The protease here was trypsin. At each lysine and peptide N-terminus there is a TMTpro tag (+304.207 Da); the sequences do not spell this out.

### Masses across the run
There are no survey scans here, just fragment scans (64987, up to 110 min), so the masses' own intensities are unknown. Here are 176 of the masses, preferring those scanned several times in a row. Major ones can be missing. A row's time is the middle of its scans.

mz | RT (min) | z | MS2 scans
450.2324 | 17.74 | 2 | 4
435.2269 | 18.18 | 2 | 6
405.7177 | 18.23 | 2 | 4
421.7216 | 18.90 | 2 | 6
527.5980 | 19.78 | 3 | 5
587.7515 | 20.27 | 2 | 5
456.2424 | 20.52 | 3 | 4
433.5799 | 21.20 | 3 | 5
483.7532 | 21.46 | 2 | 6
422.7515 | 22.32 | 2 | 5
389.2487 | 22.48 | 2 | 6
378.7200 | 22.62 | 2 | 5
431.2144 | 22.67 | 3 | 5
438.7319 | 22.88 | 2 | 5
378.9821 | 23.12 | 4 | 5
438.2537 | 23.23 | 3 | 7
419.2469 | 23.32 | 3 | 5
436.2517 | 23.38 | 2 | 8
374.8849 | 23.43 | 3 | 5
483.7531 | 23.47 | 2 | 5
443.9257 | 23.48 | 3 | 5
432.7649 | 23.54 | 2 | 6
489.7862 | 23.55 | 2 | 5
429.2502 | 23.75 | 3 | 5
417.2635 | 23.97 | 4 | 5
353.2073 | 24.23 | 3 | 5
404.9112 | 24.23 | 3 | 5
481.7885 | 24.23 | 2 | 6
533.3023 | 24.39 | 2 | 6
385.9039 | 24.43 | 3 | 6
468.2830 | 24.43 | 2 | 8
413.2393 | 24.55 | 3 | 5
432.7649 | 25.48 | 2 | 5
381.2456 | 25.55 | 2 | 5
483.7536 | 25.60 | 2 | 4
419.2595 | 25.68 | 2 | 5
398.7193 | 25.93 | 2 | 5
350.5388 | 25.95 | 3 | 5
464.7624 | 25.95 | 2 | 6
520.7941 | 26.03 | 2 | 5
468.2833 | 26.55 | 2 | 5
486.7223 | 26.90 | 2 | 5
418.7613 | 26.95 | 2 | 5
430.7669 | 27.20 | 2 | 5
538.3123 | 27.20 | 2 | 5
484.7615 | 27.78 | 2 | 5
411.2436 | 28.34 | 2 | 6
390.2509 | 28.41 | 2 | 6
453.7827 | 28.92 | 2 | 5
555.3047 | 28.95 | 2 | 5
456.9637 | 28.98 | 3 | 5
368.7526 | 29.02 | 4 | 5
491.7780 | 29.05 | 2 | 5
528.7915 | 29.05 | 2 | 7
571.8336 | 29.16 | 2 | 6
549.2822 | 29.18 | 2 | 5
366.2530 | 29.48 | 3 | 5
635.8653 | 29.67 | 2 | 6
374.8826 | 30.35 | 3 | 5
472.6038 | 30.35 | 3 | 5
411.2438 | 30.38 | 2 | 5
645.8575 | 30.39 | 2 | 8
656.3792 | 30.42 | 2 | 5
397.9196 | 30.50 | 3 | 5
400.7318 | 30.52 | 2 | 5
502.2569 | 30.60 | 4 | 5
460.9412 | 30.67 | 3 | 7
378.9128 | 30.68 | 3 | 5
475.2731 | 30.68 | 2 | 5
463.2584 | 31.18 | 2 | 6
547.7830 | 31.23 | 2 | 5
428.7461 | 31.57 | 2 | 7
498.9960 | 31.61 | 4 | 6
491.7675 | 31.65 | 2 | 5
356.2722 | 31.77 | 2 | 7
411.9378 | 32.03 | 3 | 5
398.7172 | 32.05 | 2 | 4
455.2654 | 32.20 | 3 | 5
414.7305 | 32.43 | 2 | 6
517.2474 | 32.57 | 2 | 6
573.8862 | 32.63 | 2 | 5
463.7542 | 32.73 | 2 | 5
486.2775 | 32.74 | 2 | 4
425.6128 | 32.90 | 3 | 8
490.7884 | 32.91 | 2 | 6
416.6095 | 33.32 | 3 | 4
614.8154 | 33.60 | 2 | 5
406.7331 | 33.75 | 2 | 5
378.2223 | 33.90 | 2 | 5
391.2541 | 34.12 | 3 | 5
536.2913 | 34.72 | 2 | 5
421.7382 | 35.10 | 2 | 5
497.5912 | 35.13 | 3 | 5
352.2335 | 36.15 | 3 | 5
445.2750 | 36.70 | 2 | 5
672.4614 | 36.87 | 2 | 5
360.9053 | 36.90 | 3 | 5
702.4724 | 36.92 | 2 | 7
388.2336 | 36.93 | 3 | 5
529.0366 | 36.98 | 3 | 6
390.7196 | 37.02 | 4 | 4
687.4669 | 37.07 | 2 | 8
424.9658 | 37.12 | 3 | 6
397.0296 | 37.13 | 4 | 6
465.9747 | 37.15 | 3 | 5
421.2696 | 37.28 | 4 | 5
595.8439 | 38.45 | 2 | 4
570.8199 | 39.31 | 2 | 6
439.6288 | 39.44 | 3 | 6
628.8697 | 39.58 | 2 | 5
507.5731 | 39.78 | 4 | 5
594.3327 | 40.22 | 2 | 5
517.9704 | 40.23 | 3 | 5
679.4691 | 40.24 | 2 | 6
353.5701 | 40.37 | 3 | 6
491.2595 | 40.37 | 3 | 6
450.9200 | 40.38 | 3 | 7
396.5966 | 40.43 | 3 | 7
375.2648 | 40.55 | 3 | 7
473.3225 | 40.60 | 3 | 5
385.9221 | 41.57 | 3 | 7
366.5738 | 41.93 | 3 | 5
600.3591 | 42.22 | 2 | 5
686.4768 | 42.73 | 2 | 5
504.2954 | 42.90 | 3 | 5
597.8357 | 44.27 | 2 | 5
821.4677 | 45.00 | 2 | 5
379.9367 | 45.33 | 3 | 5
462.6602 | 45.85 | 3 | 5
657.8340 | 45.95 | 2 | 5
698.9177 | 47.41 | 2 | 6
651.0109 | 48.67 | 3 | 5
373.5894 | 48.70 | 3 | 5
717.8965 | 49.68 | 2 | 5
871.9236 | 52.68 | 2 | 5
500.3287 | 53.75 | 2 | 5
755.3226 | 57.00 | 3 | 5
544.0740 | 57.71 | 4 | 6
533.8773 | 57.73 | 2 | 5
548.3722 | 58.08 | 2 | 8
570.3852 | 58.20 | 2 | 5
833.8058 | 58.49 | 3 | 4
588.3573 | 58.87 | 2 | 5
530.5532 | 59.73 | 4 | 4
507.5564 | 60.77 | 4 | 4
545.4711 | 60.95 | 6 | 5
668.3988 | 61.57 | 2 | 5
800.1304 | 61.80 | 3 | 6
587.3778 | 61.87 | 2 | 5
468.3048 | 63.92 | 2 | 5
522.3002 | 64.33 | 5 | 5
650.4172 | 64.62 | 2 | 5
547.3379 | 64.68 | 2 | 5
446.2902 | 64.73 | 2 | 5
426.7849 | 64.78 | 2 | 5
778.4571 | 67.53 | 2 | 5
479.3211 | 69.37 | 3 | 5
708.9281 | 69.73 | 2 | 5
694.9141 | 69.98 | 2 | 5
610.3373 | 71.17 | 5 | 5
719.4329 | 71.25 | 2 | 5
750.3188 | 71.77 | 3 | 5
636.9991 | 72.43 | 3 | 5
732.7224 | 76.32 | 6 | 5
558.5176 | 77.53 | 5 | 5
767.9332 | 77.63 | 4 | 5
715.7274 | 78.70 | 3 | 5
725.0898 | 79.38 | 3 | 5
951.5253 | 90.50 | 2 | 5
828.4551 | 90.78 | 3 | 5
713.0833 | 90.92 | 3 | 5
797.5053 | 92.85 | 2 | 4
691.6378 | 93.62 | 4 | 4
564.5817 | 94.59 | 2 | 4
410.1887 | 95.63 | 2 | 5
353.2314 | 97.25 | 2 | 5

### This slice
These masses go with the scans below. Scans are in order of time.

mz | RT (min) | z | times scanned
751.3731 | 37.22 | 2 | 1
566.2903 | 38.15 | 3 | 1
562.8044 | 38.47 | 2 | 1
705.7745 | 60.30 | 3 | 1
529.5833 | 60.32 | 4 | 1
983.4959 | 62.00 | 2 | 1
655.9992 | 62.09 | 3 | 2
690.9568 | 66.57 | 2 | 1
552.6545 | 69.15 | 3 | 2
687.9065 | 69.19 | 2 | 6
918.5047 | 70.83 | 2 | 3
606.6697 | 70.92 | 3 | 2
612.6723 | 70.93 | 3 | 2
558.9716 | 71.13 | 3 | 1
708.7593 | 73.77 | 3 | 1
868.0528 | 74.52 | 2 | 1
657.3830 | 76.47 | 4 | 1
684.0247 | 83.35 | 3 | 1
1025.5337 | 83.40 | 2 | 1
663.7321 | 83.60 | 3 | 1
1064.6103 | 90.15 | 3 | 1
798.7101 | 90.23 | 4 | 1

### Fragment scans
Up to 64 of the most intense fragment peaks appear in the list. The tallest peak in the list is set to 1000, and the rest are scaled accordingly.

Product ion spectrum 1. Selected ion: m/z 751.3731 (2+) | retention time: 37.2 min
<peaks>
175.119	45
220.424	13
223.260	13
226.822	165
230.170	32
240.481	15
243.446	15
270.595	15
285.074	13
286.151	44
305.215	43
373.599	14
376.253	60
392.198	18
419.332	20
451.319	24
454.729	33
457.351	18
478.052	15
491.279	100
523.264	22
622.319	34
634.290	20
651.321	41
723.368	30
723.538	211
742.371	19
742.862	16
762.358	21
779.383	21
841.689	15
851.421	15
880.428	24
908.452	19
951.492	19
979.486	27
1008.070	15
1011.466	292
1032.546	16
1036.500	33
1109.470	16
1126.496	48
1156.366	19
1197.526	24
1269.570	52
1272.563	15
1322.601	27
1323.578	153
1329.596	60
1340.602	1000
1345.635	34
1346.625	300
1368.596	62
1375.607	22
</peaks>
What each peak is: y1 +R at 175.119; y4 +GYQ at 523.264; y6 +GA at 651.321; y7 +Q at 779.383; y8 +T at 880.428; y9 +M at 1011.466; y10 +D at 1126.496; b1 +A at 376.253; b2 +D at 491.279; b3 +M at 622.319; b4 +T at 723.368; b5 +Q at 851.421; b6 +G at 908.452; b7 +A at 979.486; b8 +G at 1036.500; y2-NH3 at 286.151; y6-NH3 at 634.290; y7-NH3 at 762.358; y10-NH3 at 1109.470; a7 at 951.492; parent-H2O++ at 742.371; parent-NH3++ at 742.862; tag ion at 305.215
Candidate: ADMTQGAGYQR
Confidence in the match: very strong, 99%

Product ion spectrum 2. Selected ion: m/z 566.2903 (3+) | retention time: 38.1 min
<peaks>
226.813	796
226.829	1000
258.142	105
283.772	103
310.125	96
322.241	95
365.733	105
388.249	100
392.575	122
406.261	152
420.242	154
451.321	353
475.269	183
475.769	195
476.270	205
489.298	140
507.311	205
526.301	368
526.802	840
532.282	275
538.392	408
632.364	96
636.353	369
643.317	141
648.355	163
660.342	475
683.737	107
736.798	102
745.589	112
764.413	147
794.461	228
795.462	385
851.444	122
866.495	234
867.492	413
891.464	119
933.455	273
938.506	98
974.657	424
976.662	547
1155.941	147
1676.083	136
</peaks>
What each peak is: y4 at 532.282; y5 +Q at 660.342; y7 +SW at 933.455; b1 +T at 406.261; b2 +T at 507.311; b3 +E at 636.353; b4 +Q at 764.413; b5 +S at 851.444; y5-NH3 at 643.317; b2-H2O at 489.298
Candidate: TTEQSWQQQTR
Confidence in the match: very strong, 99%

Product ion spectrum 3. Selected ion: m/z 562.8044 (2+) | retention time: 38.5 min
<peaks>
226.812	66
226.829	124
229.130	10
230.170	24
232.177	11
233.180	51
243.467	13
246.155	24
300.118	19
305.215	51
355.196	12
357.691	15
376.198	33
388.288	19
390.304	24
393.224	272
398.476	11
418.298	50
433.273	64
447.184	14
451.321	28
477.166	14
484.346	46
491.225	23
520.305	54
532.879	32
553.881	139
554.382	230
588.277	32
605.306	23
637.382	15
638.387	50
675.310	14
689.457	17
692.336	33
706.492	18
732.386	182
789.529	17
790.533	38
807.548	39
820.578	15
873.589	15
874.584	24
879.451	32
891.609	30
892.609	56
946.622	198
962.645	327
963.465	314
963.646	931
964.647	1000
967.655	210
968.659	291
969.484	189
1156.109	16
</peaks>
What each peak is: y2 +AR at 246.155; y3 +F at 393.224; y5 +PD at 605.306; y6 +S at 692.336; b1 +Q at 433.273; b2 +S at 520.305; b4 +PD at 732.386; b5 +F at 879.451; y2-NH3 at 229.130; y3-NH3 at 376.198; y4-NH3 at 491.225; y5-NH3 at 588.277; y6-NH3 at 675.310; tag ion at 305.215
Candidate: QSPDFAR
Confidence in the match: strong, 90%

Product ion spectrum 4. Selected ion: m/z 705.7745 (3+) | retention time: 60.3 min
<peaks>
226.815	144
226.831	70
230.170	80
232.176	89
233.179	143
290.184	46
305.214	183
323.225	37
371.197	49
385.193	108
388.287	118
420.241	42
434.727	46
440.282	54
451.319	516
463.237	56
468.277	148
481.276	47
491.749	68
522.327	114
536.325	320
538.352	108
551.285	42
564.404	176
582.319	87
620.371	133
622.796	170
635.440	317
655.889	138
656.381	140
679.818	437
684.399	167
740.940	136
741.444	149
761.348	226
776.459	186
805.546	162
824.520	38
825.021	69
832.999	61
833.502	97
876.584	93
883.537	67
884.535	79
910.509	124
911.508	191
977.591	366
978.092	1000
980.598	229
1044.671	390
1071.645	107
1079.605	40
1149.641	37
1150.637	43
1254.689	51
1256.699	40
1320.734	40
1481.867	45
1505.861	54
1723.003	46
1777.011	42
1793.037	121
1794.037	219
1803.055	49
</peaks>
What each peak is: y1 +K at 451.319; y2 +I at 564.404; y3 +A at 635.440; y5 +GI at 805.546; y6 +A at 876.584; y8 +PA at 1044.671; y11++ +NGK at 824.520; b1 +Y at 468.277; b2 +N at 582.319; b4 +GK at 1071.645; b4++ at 536.325; b6++ +PA at 620.371; b7++ +A at 655.889; b8++ +G at 684.399; b9++ +I at 740.940; b10++ +A at 776.459; b11++ +I at 832.999; a1 at 440.282; internal PAAGIA at 481.276; tag ion at 305.214; b9++ isotope at 741.444; y11++ isotope at 825.021; b11++ isotope at 833.502
Candidate: YNGKPAAGIAIK
Confidence in the match: very strong, 99%

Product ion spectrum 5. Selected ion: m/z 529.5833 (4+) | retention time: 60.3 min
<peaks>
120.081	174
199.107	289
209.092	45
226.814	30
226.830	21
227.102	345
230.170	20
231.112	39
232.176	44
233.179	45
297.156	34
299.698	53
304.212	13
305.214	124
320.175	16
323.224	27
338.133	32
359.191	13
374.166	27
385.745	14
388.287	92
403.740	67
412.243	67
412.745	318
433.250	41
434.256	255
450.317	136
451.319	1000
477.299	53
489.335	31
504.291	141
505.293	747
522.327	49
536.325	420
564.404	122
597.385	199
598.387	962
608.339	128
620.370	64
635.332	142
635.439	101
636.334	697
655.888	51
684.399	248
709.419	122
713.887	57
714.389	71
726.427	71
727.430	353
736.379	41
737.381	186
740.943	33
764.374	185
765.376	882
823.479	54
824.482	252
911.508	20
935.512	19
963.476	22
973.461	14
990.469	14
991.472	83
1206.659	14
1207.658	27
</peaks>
Same neutral mass as scan 4, in a different charge state and at about the same time. Recurring here: scan 4's b4++, b6++, b7++, b8++, b9++, y1, y2 and y3.
What each peak is: y1 +K at 451.319; y2 +I at 564.404; y3 +A at 635.439; b4++ at 536.325; b6++ +PA at 620.370; b7++ +A at 655.888; b8++ +G at 684.399; b9++ +I at 740.943; b11-NH3++ at 824.482; internal PAAG at 297.156; tag ion at 305.214
Candidate: YNGKPAAGIAIK
Confidence in the match: very strong, 99%
Apparently also in the isolation window: EAMEPEFK [z=3] - b2 at 505.293; y2 at 598.387; b3 at 636.334; y3 at 727.430; b4 at 765.376; b6 at 991.472

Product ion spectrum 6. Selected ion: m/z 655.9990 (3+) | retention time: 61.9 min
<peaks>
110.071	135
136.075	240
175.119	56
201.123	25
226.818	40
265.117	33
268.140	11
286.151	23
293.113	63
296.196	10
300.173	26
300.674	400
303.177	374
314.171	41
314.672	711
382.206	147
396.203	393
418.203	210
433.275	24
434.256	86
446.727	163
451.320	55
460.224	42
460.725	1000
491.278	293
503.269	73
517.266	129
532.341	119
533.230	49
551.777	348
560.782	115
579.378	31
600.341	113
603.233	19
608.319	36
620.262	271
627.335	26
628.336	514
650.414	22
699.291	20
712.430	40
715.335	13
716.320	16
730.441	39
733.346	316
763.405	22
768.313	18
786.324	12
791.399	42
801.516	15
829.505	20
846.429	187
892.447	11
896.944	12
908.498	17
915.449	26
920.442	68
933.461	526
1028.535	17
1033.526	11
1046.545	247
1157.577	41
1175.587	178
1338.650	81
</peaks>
What each peak is: y1 +R at 175.119; y3 +GA at 303.177; y4 +D at 418.203; y5 +D at 533.230; y6 +S at 620.262; y7 +L at 733.346; y8 +L at 846.429; y9 +S at 933.461; y10 +I at 1046.545; y11 +E at 1175.587; y12 +Y at 1338.650; b1 +E at 434.256; b2 +G at 491.278; b3 +H at 628.336; b3++ at 314.672; b4 +Y at 791.399; b4++ at 396.203; b5 +E at 920.442; b5++ at 460.725; b6 +I at 1033.526; b6++ at 517.266; b7++ +S at 560.782; y3-NH3 at 286.151; y6-NH3 at 603.233; y7-H2O at 715.335; y7-NH3 at 716.320; y9-H2O at 915.449; y10-H2O at 1028.535; y11-H2O at 1157.577; b7-H2O++ at 551.777; b8-H2O++ at 608.319; a3 at 600.341; a4 at 763.405; a5 at 892.447; internal IS at 201.123; internal YE-CO at 265.117; internal YE at 293.113; immonium H at 110.071; immonium Y at 136.075
Candidate: EGHYEISLLSDDGAR
Confidence in the match: very strong, 99%

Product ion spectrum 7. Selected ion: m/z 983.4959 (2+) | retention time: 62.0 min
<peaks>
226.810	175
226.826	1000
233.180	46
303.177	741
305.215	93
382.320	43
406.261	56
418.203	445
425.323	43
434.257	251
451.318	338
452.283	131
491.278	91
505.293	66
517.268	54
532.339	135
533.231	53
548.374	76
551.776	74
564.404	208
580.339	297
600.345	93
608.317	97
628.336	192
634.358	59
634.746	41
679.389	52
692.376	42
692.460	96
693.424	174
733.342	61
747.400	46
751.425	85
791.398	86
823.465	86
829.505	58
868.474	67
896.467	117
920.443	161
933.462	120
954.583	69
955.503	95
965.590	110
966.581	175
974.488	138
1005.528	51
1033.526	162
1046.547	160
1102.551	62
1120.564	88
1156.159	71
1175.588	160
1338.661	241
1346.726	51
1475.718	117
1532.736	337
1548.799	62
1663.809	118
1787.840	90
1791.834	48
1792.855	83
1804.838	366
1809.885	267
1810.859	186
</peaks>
The same neutral mass as scan 6, at another charge and at about the same time. The peaks in common include scan 6's y3, y4, y5, y7, y9, y10, y11 and y12.
What each peak is: y3 +GAR at 303.177; y4 +D at 418.203; y5 +D at 533.231; y7 +LS at 733.342; y9 +SL at 933.462; y10 +I at 1046.547; y11 +E at 1175.588; y12 +Y at 1338.661; y13 +H at 1475.718; y14 +G at 1532.736; b1 +E at 434.257; b2 +G at 491.278; b3 +H at 628.336; b4 +Y at 791.398; b5 +E at 920.443; b6 +I at 1033.526; b7 +S at 1120.564; b9 +LL at 1346.726; b12 +SDD at 1663.809; b7-H2O at 1102.551; b7-H2O++ at 551.776; b8-H2O++ at 608.317; a1 at 406.261; a3 at 600.345; a6 at 1005.528; parent-H2O++ at 974.488; tag ion at 305.215
Candidate: EGHYEISLLSDDGAR
Confidence in the match: very strong, 99%

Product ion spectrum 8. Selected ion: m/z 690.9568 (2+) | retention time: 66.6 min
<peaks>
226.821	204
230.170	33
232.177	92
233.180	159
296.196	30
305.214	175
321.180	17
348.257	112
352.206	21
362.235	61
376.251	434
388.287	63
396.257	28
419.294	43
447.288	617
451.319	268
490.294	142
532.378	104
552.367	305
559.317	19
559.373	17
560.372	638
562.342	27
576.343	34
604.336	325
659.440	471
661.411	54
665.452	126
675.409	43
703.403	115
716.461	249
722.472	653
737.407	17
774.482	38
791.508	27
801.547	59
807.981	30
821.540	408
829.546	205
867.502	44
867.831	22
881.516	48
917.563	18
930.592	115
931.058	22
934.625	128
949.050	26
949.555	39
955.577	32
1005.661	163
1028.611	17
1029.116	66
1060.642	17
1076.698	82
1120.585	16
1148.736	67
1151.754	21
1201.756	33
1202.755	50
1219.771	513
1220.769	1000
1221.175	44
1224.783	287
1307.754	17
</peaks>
What each peak is: y1 +K at 451.319; y2 +T at 552.367; y3 +L at 665.452; y4 +G at 722.472; y5 +V at 821.540; y6 +I at 934.625; y7 +A at 1005.661; b1 +A at 376.251; b2 +A at 447.288; b3 +I at 560.372; b4 +V at 659.440; b5 +G at 716.461; b6 +L at 829.546; b7 +T at 930.592; a1 at 348.257; a2 at 419.294; a3 at 532.378; a6 at 801.547; tag ion at 305.214
Candidate: AAIVGLTK
Confidence in the match: very strong, 99%

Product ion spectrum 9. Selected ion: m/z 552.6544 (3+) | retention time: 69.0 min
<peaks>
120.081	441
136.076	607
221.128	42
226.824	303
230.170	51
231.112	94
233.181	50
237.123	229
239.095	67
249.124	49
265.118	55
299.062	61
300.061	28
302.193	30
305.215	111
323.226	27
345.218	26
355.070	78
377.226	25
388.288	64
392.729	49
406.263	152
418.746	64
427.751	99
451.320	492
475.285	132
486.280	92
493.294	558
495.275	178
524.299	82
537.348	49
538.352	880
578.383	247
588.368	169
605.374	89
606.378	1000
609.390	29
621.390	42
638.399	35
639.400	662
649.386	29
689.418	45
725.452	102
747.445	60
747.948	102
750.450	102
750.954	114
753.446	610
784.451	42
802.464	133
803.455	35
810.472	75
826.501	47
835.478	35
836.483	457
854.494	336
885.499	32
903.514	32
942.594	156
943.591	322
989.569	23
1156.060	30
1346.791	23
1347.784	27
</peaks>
What each peak is: y1 +K at 451.320; y2 +S at 538.352; y3 +T at 639.400; y4 +Y at 802.464; y5 +T at 903.514; b1 +T at 406.263; b2 +S at 493.294; b3 +I at 606.378; b4 +F at 753.446; b5 +T at 854.494; y3-H2O at 621.390; y4-H2O at 784.451; y4-H2O++ at 392.729; y5-H2O at 885.499; b2-H2O at 475.285; b3-H2O at 588.368; b5-H2O at 836.483; a3 at 578.383; a4 at 725.452; a5 at 826.501; internal FT-CO at 221.128; internal FT-H2O at 231.112; internal TY-CO at 237.123; internal FT at 249.124; internal TY at 265.118; immonium F at 120.081; immonium Y at 136.076; tag ion at 305.215
Candidate: TSIFTYTSK
Confidence in the match: very strong, 99%

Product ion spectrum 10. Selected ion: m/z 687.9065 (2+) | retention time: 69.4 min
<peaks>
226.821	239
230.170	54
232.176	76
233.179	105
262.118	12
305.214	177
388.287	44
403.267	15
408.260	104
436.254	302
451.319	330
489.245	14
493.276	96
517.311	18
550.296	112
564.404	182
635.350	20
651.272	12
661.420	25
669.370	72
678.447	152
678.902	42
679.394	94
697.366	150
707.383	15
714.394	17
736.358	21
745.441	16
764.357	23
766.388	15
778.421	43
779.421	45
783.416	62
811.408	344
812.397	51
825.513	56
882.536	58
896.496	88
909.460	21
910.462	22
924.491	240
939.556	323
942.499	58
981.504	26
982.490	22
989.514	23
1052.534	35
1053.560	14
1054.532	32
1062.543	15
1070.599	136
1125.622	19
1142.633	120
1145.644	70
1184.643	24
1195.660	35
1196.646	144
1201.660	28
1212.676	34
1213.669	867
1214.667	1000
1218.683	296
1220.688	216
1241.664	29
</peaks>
What each peak is: y1 +K at 451.319; y2 +L at 564.404; y3 +N at 678.447; y4 +F at 825.513; y5 +G at 882.536; y6 +G at 939.556; b1 +M at 436.254; b2 +G at 493.276; b3 +G at 550.296; b4 +F at 697.366; b5 +N at 811.408; b6 +L at 924.491; y3-NH3 at 661.420; a1 at 408.260; a4 at 669.370; a5 at 783.416; a6 at 896.496; parent-H2O++ at 678.902; parent-NH3++ at 679.394; internal GGF at 262.118; tag ion at 305.214
Candidate: MGGFNLK
Confidence in the match: very strong, 99%

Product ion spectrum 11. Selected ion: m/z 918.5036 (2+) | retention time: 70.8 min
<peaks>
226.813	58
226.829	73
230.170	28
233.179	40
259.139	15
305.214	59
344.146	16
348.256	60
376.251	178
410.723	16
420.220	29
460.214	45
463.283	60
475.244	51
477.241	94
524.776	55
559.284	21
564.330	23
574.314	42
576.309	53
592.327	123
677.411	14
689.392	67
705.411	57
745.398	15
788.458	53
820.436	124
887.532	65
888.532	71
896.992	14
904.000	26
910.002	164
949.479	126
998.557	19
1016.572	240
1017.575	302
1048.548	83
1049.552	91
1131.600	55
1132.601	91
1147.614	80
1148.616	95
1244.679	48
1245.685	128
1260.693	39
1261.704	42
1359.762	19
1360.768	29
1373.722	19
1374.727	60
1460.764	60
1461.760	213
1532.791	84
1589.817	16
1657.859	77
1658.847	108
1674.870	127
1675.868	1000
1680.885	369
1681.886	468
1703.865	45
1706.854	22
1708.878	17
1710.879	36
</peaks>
What each peak is: y4 at 420.220; y5 +G at 477.241; y6 +V at 576.309; y7 +L at 689.392; y8 +V at 788.458; y9 +V at 887.532; y10 +E at 1016.572; y11 +D at 1131.600; y12 +I at 1244.679; y13 +E at 1373.722; y14 +S at 1460.764; b1 +A at 376.251; b2 +S at 463.283; b3 +E at 592.327; b4 +I at 705.411; b5 +D at 820.436; b6 +E at 949.479; b7 +V at 1048.548; b8 +V at 1147.614; b9 +L at 1260.693; b10 +V at 1359.762; y2-NH3 at 259.139; y5-NH3 at 460.214; y6-NH3 at 559.284; y10-H2O at 998.557; b3-H2O at 574.314; a1 at 348.256; a3 at 564.330; a4 at 677.411; internal DEV at 344.146; tag ion at 305.214; y9 isotope at 888.532; y10 isotope at 1017.575; b7 isotope at 1049.552; b8 isotope at 1148.616; b9 isotope at 1261.704; b10 isotope at 1360.768
Candidate: ASEIDEVVLVGGSTR
Confidence in the match: very strong, 99%

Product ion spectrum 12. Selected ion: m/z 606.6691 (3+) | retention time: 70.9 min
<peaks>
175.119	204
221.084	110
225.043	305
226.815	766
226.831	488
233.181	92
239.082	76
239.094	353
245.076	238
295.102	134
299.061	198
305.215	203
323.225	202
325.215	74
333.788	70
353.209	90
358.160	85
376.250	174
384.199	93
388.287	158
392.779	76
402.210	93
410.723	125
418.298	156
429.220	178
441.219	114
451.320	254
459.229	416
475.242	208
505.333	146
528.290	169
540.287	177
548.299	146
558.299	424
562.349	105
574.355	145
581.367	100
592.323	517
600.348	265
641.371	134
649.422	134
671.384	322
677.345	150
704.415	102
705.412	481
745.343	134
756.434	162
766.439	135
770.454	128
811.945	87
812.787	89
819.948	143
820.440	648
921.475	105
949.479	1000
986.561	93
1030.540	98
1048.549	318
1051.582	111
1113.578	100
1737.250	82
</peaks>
Against scan 11, this peptide measures about 18.01 Da lighter. Shared peaks include scan 11's b1, b3, b4, b5, b6 and b7. Moved by the same mass: scan 11's y4 to 402.210, y5 to 459.229, y6 to 558.299, y7 to 671.384, y8 to 770.454.
What each peak is: y1 +R at 175.119; y4 +GST[Dehydrated] at 402.210; y5 +G at 459.229; y6 +V at 558.299; y7 +L at 671.384; y8 +V at 770.454; y11 +DEV at 1113.578; b1 +A at 376.250; b3 +SE at 592.323; b4 +I at 705.412; b5 +D at 820.440; b6 +E at 949.479; b7 +V at 1048.549; y4-H2O at 384.199; y5-H2O at 441.219; y6-H2O at 540.287; y11-H2O++ at 548.299; b7-H2O at 1030.540; internal DE at 245.076; internal EID at 358.160; tag ion at 305.215
Candidate: ASEIDEVVLVGGST[Dehydrated]R
Confidence in the match: weak, 50%
Competing matches: ASEIDEVVLVGGS[Dehydrated]TR - very weak, 35%
The doubt is over which residue is modified.

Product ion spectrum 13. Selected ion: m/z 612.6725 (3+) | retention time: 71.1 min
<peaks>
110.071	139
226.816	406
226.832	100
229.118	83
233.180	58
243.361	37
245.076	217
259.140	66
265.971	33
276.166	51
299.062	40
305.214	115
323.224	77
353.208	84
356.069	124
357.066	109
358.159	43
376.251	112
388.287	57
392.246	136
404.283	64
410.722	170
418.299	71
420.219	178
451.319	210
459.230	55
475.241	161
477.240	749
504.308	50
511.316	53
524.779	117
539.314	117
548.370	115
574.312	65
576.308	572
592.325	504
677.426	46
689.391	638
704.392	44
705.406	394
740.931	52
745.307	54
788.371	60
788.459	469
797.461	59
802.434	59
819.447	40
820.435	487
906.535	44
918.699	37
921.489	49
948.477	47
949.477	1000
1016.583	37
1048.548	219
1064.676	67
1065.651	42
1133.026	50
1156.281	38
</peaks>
Same neutral mass as scan 11, in a different charge state and at about the same time. Shared peaks include that scan's b5, b6, b7, y4, y5, y6, y7 and y8.
What each peak is: y2 +TR at 276.166; y4 +GS at 420.219; y5 +G at 477.240; y6 +V at 576.308; y7 +L at 689.391; y8 +V at 788.459; b1 +A at 376.251; b3 +SE at 592.325; b4 +I at 705.406; b5 +D at 820.435; b6 +E at 949.477; b7 +V at 1048.548; y2-NH3 at 259.140; y5-H2O at 459.230; b3-H2O at 574.312; a6 at 921.489; internal ID at 229.118; internal DE at 245.076; internal EID at 358.159; tag ion at 305.214
Candidate: ASEIDEVVLVGGSTR
Confidence in the match: very strong, 99%

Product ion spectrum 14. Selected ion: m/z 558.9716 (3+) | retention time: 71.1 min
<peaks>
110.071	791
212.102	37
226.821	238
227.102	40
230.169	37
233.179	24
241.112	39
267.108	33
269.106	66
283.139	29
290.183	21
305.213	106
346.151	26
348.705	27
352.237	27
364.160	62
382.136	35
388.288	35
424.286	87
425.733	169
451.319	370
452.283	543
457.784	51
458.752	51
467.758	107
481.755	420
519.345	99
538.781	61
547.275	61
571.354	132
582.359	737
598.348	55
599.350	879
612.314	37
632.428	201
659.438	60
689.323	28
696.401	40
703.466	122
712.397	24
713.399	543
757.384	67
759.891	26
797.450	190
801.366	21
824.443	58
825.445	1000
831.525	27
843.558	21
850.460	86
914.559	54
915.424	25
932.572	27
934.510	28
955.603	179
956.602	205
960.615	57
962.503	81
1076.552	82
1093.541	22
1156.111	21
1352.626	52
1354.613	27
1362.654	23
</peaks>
What each peak is: y1 +K at 451.319; y2 +M at 582.359; y3 +M at 713.399; y4 +H at 850.460; y4++ at 425.733; y6 +PE at 1076.552; y6++ at 538.781; y7++ +F at 612.314; b1 +F at 452.283; b2 +F at 599.350; b3 +P at 696.401; b4 +E at 825.445; b5 +H at 962.503; b5++ at 481.755; b6 +M at 1093.541; b6++ at 547.275; a1 at 424.286; a2 at 571.354; a4 at 797.450; a5 at 934.510; internal PE at 227.102; internal HM-CO at 241.112; internal EH at 267.108; internal HM at 269.106; internal PEH-H2O at 346.151; internal PEH at 364.160; immonium H at 110.071; tag ion at 305.213
Candidate: FFPEHMMK
Confidence in the match: very strong, 99%

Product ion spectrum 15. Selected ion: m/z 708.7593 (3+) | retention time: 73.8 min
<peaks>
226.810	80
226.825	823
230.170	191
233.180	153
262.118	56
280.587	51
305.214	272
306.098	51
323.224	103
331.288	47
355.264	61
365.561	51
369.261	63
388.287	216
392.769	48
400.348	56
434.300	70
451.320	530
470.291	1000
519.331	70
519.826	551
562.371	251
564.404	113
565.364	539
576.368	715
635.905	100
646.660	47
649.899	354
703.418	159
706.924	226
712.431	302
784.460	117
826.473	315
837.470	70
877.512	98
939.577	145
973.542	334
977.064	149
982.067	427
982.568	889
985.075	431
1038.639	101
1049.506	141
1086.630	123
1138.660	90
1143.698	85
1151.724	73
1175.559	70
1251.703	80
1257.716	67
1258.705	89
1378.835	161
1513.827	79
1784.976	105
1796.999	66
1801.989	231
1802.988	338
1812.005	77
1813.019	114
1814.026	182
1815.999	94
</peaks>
What each peak is: y1 +K at 451.320; y2 +N at 565.364; y3 +F at 712.431; y4 +N at 826.473; y5 +F at 973.542; y6 +L at 1086.630; b1++ +K at 369.261; b3 +SD at 939.577; b3++ at 470.291; b4 +V at 1038.639; b4++ at 519.826; b5 +L at 1151.724; b5++ at 576.368; b6++ +F at 649.899; b7++ +N at 706.924; internal FN at 262.118; tag ion at 305.214
Candidate: KSDVLFNFNK
Confidence in the match: very strong, 99%

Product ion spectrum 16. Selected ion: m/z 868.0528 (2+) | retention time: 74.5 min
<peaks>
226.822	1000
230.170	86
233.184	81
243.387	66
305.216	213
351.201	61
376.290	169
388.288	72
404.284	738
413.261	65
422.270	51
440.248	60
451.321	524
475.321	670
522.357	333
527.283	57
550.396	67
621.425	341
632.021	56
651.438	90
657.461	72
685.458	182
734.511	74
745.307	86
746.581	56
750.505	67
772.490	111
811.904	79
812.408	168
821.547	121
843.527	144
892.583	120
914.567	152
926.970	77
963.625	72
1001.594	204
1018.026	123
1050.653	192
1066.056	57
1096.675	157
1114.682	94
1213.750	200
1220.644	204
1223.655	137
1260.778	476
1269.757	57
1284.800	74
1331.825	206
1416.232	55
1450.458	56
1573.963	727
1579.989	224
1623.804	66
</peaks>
What each peak is: y1 +K at 451.321; y2 +A at 522.357; y3 +V at 621.425; y4 +I at 734.511; y5 +S at 821.547; y6 +A at 892.583; y7 +A at 963.625; y8 +S at 1050.653; y10 +PI at 1260.778; y11 +A at 1331.825; b1 +V at 404.284; b2 +A at 475.321; b4 +PI at 685.458; b5 +S at 772.490; b6 +A at 843.527; b7 +A at 914.567; b8 +S at 1001.594; b9 +I at 1114.682; b10 +V at 1213.750; b11 +A at 1284.800; b9-H2O at 1096.675; a1 at 376.290; a4 at 657.461; internal PISAA at 440.248; internal PISAAS at 527.283; tag ion at 305.216
Candidate: VAPISAASIVAK
Confidence in the match: very strong, 99%

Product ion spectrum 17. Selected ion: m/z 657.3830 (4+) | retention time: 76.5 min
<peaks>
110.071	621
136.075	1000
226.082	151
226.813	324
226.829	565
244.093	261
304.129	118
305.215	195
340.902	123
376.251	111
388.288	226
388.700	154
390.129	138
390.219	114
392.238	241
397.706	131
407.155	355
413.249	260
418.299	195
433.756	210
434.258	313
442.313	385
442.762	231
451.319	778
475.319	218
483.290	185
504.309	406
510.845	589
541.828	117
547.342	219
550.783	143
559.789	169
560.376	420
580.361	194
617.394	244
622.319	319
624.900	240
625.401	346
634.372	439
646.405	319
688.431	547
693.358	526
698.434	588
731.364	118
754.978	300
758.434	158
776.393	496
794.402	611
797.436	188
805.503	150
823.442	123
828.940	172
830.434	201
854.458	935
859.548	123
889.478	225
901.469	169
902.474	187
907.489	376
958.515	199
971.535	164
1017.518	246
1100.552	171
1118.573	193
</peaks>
What each peak is: y1 +K at 451.319; y2++ +K at 442.313; y3++ +H at 510.845; y3+++ at 340.902; y4++ +V at 560.376; y5++ +E at 624.900; y6++ +F at 698.434; y7++ +L at 754.978; y8++ +T at 805.503; b1 +I at 418.299; b2 +E at 547.342; b3 +S at 634.372; b4 +Y at 797.436; b5 +G at 854.458; b6 +Y at 1017.518; b7 +T at 1118.573; b7-H2O at 1100.552; immonium H at 110.071; immonium Y at 136.075; tag ion at 305.215; y5++ isotope at 625.401
Candidate: IESYGYTLFEVHKK
Confidence in the match: very strong, 99%
Apparently also in the isolation window: GLPEGAEIAVQLEGER [z=3] - b2 at 475.319; y6 at 731.364; b5 at 758.434; y7 at 830.434; y8 at 901.469; b7 at 958.515

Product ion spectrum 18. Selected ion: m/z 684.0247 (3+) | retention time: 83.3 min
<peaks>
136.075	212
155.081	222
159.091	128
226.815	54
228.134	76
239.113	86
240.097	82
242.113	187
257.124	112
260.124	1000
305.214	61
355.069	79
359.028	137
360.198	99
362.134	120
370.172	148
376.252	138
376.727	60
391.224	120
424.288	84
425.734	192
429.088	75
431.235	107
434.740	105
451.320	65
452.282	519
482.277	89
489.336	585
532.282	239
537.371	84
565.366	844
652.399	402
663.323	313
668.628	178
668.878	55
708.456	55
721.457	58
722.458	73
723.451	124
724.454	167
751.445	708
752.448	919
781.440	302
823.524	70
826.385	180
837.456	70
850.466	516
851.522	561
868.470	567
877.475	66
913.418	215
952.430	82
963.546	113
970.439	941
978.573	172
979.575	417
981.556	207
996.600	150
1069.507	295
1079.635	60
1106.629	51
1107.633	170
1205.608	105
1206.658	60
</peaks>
What each peak is: y3 +GQR at 360.198; y4 +A at 431.235; y5 +T at 532.282; y6 +M at 663.323; y7 +Y at 826.385; y8 +S at 913.418; y9 +G at 970.439; y10 +V at 1069.507; b1 +A at 376.252; b2 +I at 489.336; b3 +Y at 652.399; b4 +E at 781.440; b5 +S at 868.470; b6 +L at 981.556; y9-H2O at 952.430; b5-H2O at 850.466; b6-H2O at 963.546; b9-H2O at 1206.658; internal AGQ at 257.124; immonium Y at 136.075; tag ion at 305.214
Candidate: AIYESLVGSYMTAGQR
Confidence in the match: very strong, 99%

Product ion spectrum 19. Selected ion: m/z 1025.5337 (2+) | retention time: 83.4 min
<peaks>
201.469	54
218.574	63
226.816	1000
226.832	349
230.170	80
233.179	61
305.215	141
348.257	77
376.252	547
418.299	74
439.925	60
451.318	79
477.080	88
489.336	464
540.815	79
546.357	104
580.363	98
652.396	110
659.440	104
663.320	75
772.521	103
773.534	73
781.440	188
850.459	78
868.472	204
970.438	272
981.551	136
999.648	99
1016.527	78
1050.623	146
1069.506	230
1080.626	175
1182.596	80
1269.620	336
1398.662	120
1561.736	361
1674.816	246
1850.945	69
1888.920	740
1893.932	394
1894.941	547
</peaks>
The same neutral mass as scan 18, at another charge and at about the same time. Recurring here: scan 18's b2, b3, b4, b5, b6, y6, y9 and y10.
What each peak is: y6 at 663.320; y9 +GSY at 970.438; y10 +V at 1069.506; y11 +L at 1182.596; y12 +S at 1269.620; y13 +E at 1398.662; y14 +Y at 1561.736; y15 +I at 1674.816; b1 +A at 376.252; b2 +I at 489.336; b3 +Y at 652.396; b4 +E at 781.440; b5 +S at 868.472; b6 +L at 981.551; b7 +V at 1080.626; b5-H2O at 850.459; a1 at 348.257; parent-H2O++ at 1016.527; tag ion at 305.215
Candidate: AIYESLVGSYMTAGQR
Confidence in the match: very strong, 99%

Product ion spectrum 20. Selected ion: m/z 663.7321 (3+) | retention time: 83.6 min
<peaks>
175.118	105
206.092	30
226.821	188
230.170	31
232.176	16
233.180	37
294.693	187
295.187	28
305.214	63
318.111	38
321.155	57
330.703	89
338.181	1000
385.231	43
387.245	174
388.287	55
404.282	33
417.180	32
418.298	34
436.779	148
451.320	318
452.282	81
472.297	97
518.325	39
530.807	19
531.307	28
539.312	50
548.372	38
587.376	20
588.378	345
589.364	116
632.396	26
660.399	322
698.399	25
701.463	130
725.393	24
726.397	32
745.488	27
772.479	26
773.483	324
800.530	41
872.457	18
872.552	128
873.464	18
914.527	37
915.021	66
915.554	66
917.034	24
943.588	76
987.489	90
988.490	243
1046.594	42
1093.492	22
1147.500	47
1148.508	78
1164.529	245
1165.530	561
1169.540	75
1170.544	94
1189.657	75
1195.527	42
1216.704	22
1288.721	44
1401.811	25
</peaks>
What each peak is: y1 +K at 451.320; y2 +H at 588.378; y2++ at 294.693; y3 +I at 701.463; y4 +V at 800.530; y5 +D at 915.554; y6 +M at 1046.594; y8 +VA at 1216.704; b1 +V at 404.282; b2 +N at 518.325; b3 +A at 589.364; b4 +A at 660.399; b5 +L at 773.483; b6 +V at 872.552; b7 +A at 943.588; b9 +MD at 1189.657; b10 +V at 1288.721; b11 +I at 1401.811; a5 at 745.488; internal AMD at 318.111; internal VAMD at 417.180; tag ion at 305.214
Candidate: VNAALVAMDVIHK
Confidence in the match: very strong, 99%

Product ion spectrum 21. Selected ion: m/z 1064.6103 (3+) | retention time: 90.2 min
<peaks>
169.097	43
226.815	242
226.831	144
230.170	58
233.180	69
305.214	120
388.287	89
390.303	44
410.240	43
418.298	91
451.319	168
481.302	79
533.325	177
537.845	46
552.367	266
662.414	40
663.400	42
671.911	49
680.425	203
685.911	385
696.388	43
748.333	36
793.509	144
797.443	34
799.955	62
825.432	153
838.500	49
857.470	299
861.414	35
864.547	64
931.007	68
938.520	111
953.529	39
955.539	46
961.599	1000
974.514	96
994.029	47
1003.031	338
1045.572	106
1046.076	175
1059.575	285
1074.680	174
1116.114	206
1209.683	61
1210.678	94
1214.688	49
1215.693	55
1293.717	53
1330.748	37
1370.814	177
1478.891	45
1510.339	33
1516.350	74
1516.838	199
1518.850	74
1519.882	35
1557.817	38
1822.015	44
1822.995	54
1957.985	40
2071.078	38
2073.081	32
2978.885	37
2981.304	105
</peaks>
What each peak is: y1 +K at 451.319; y2 +T at 552.367; y3 +Q at 680.425; y4 +L at 793.509; y5 +A at 864.547; y6 +P at 961.599; y6++ at 481.302; y7 +I at 1074.680; y7++ at 537.845; y11 at 1478.891; y14 +PMD at 1822.015; b1 +L at 418.298; b2 +D at 533.325; b3 +Y at 696.388; b4 +E at 825.432; b5 +L at 938.520; b6 +K at 1370.814; b6++ at 685.911; b8++ +PM at 799.955; b9++ +D at 857.470; b10++ +F at 931.007; b11++ +S at 974.514; b12++ +G at 1003.031; b13++ +I at 1059.575; b14++ +I at 1116.114; y3-H2O at 662.414; y3-NH3 at 663.400; b12-H2O++ at 994.029; a1 at 390.303; internal PA at 169.097; internal PALQ at 410.240; internal YELK at 838.500; tag ion at 305.214
Candidate: LDYELKPMDFSGIIPALQTK
Confidence in the match: very strong, 99%

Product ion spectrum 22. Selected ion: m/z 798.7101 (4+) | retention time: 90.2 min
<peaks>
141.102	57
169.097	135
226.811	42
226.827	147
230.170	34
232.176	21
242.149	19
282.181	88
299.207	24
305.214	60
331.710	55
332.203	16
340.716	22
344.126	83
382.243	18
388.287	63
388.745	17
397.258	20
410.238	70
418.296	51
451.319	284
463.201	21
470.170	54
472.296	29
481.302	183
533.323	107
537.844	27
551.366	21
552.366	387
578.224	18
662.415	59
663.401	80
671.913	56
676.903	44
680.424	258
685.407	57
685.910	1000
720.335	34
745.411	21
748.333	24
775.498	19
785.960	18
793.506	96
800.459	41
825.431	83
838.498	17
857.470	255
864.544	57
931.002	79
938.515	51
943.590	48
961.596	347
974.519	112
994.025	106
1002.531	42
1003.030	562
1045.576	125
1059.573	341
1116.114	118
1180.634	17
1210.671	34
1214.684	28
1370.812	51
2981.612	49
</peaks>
The same neutral mass as scan 21, in a different charge state and at about the same time. Shared peaks include that scan's y1, y2, y3, y4, y5, y6, y6++ and y7++.
What each peak is: y1 +K at 451.319; y2 +T at 552.366; y3 +Q at 680.424; y3++ at 340.716; y4 +L at 793.506; y4++ at 397.258; y5 +A at 864.544; y6 +P at 961.596; y6++ at 481.302; y7++ +I at 537.844; b1 +L at 418.296; b2 +D at 533.323; b4 +YE at 825.431; b5 +L at 938.515; b6 +K at 1370.812; b6++ at 685.910; b9++ +PMD at 857.470; b10++ +F at 931.002; b11++ +S at 974.519; b12++ +G at 1003.030; b13++ +I at 1059.573; b14++ +I at 1116.114; y3-H2O at 662.415; y3-NH3 at 663.401; y3-H2O++ at 331.710; y3-NH3++ at 332.203; y4-H2O at 775.498; y4-NH3++ at 388.745; y6-H2O at 943.590; y6-H2O++ at 472.296; b6-H2O++ at 676.903; b12-H2O++ at 994.025; internal PA-CO at 141.102; internal PA at 169.097; internal LQ at 242.149; internal IPA at 282.181; internal PMD at 344.126; internal PALQ at 410.238; internal PMDFS at 578.224; internal YELK at 838.498; tag ion at 305.214
Candidate: LDYELKPMDFSGIIPALQTK
Confidence in the match: very strong, 99%

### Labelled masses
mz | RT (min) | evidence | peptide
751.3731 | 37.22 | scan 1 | ADMTQGAGYQR
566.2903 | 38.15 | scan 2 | TTEQSWQQQTR
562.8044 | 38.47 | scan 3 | QSPDFAR
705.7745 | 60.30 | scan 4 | YNGKPAAGIAIK
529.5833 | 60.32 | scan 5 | YNGKPAAGIAIK
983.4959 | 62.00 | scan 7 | EGHYEISLLSDDGAR
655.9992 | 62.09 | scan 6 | EGHYEISLLSDDGAR
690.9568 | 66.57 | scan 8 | AAIVGLTK
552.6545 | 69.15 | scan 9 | TSIFTYTSK
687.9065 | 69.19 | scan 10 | MGGFNLK
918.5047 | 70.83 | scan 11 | ASEIDEVVLVGGSTR
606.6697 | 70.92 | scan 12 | ASEIDEVVLVGGST[Dehydrated]R (site uncertain)
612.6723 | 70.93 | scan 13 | ASEIDEVVLVGGSTR
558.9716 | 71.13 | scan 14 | FFPEHMMK
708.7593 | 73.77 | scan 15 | KSDVLFNFNK
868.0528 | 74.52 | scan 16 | VAPISAASIVAK
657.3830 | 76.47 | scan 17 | IESYGYTLFEVHKK
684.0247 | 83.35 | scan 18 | AIYESLVGSYMTAGQR
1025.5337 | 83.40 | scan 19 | AIYESLVGSYMTAGQR
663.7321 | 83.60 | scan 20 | VNAALVAMDVIHK
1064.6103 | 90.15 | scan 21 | LDYELKPMDFSGIIPALQTK
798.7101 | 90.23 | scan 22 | LDYELKPMDFSGIIPALQTK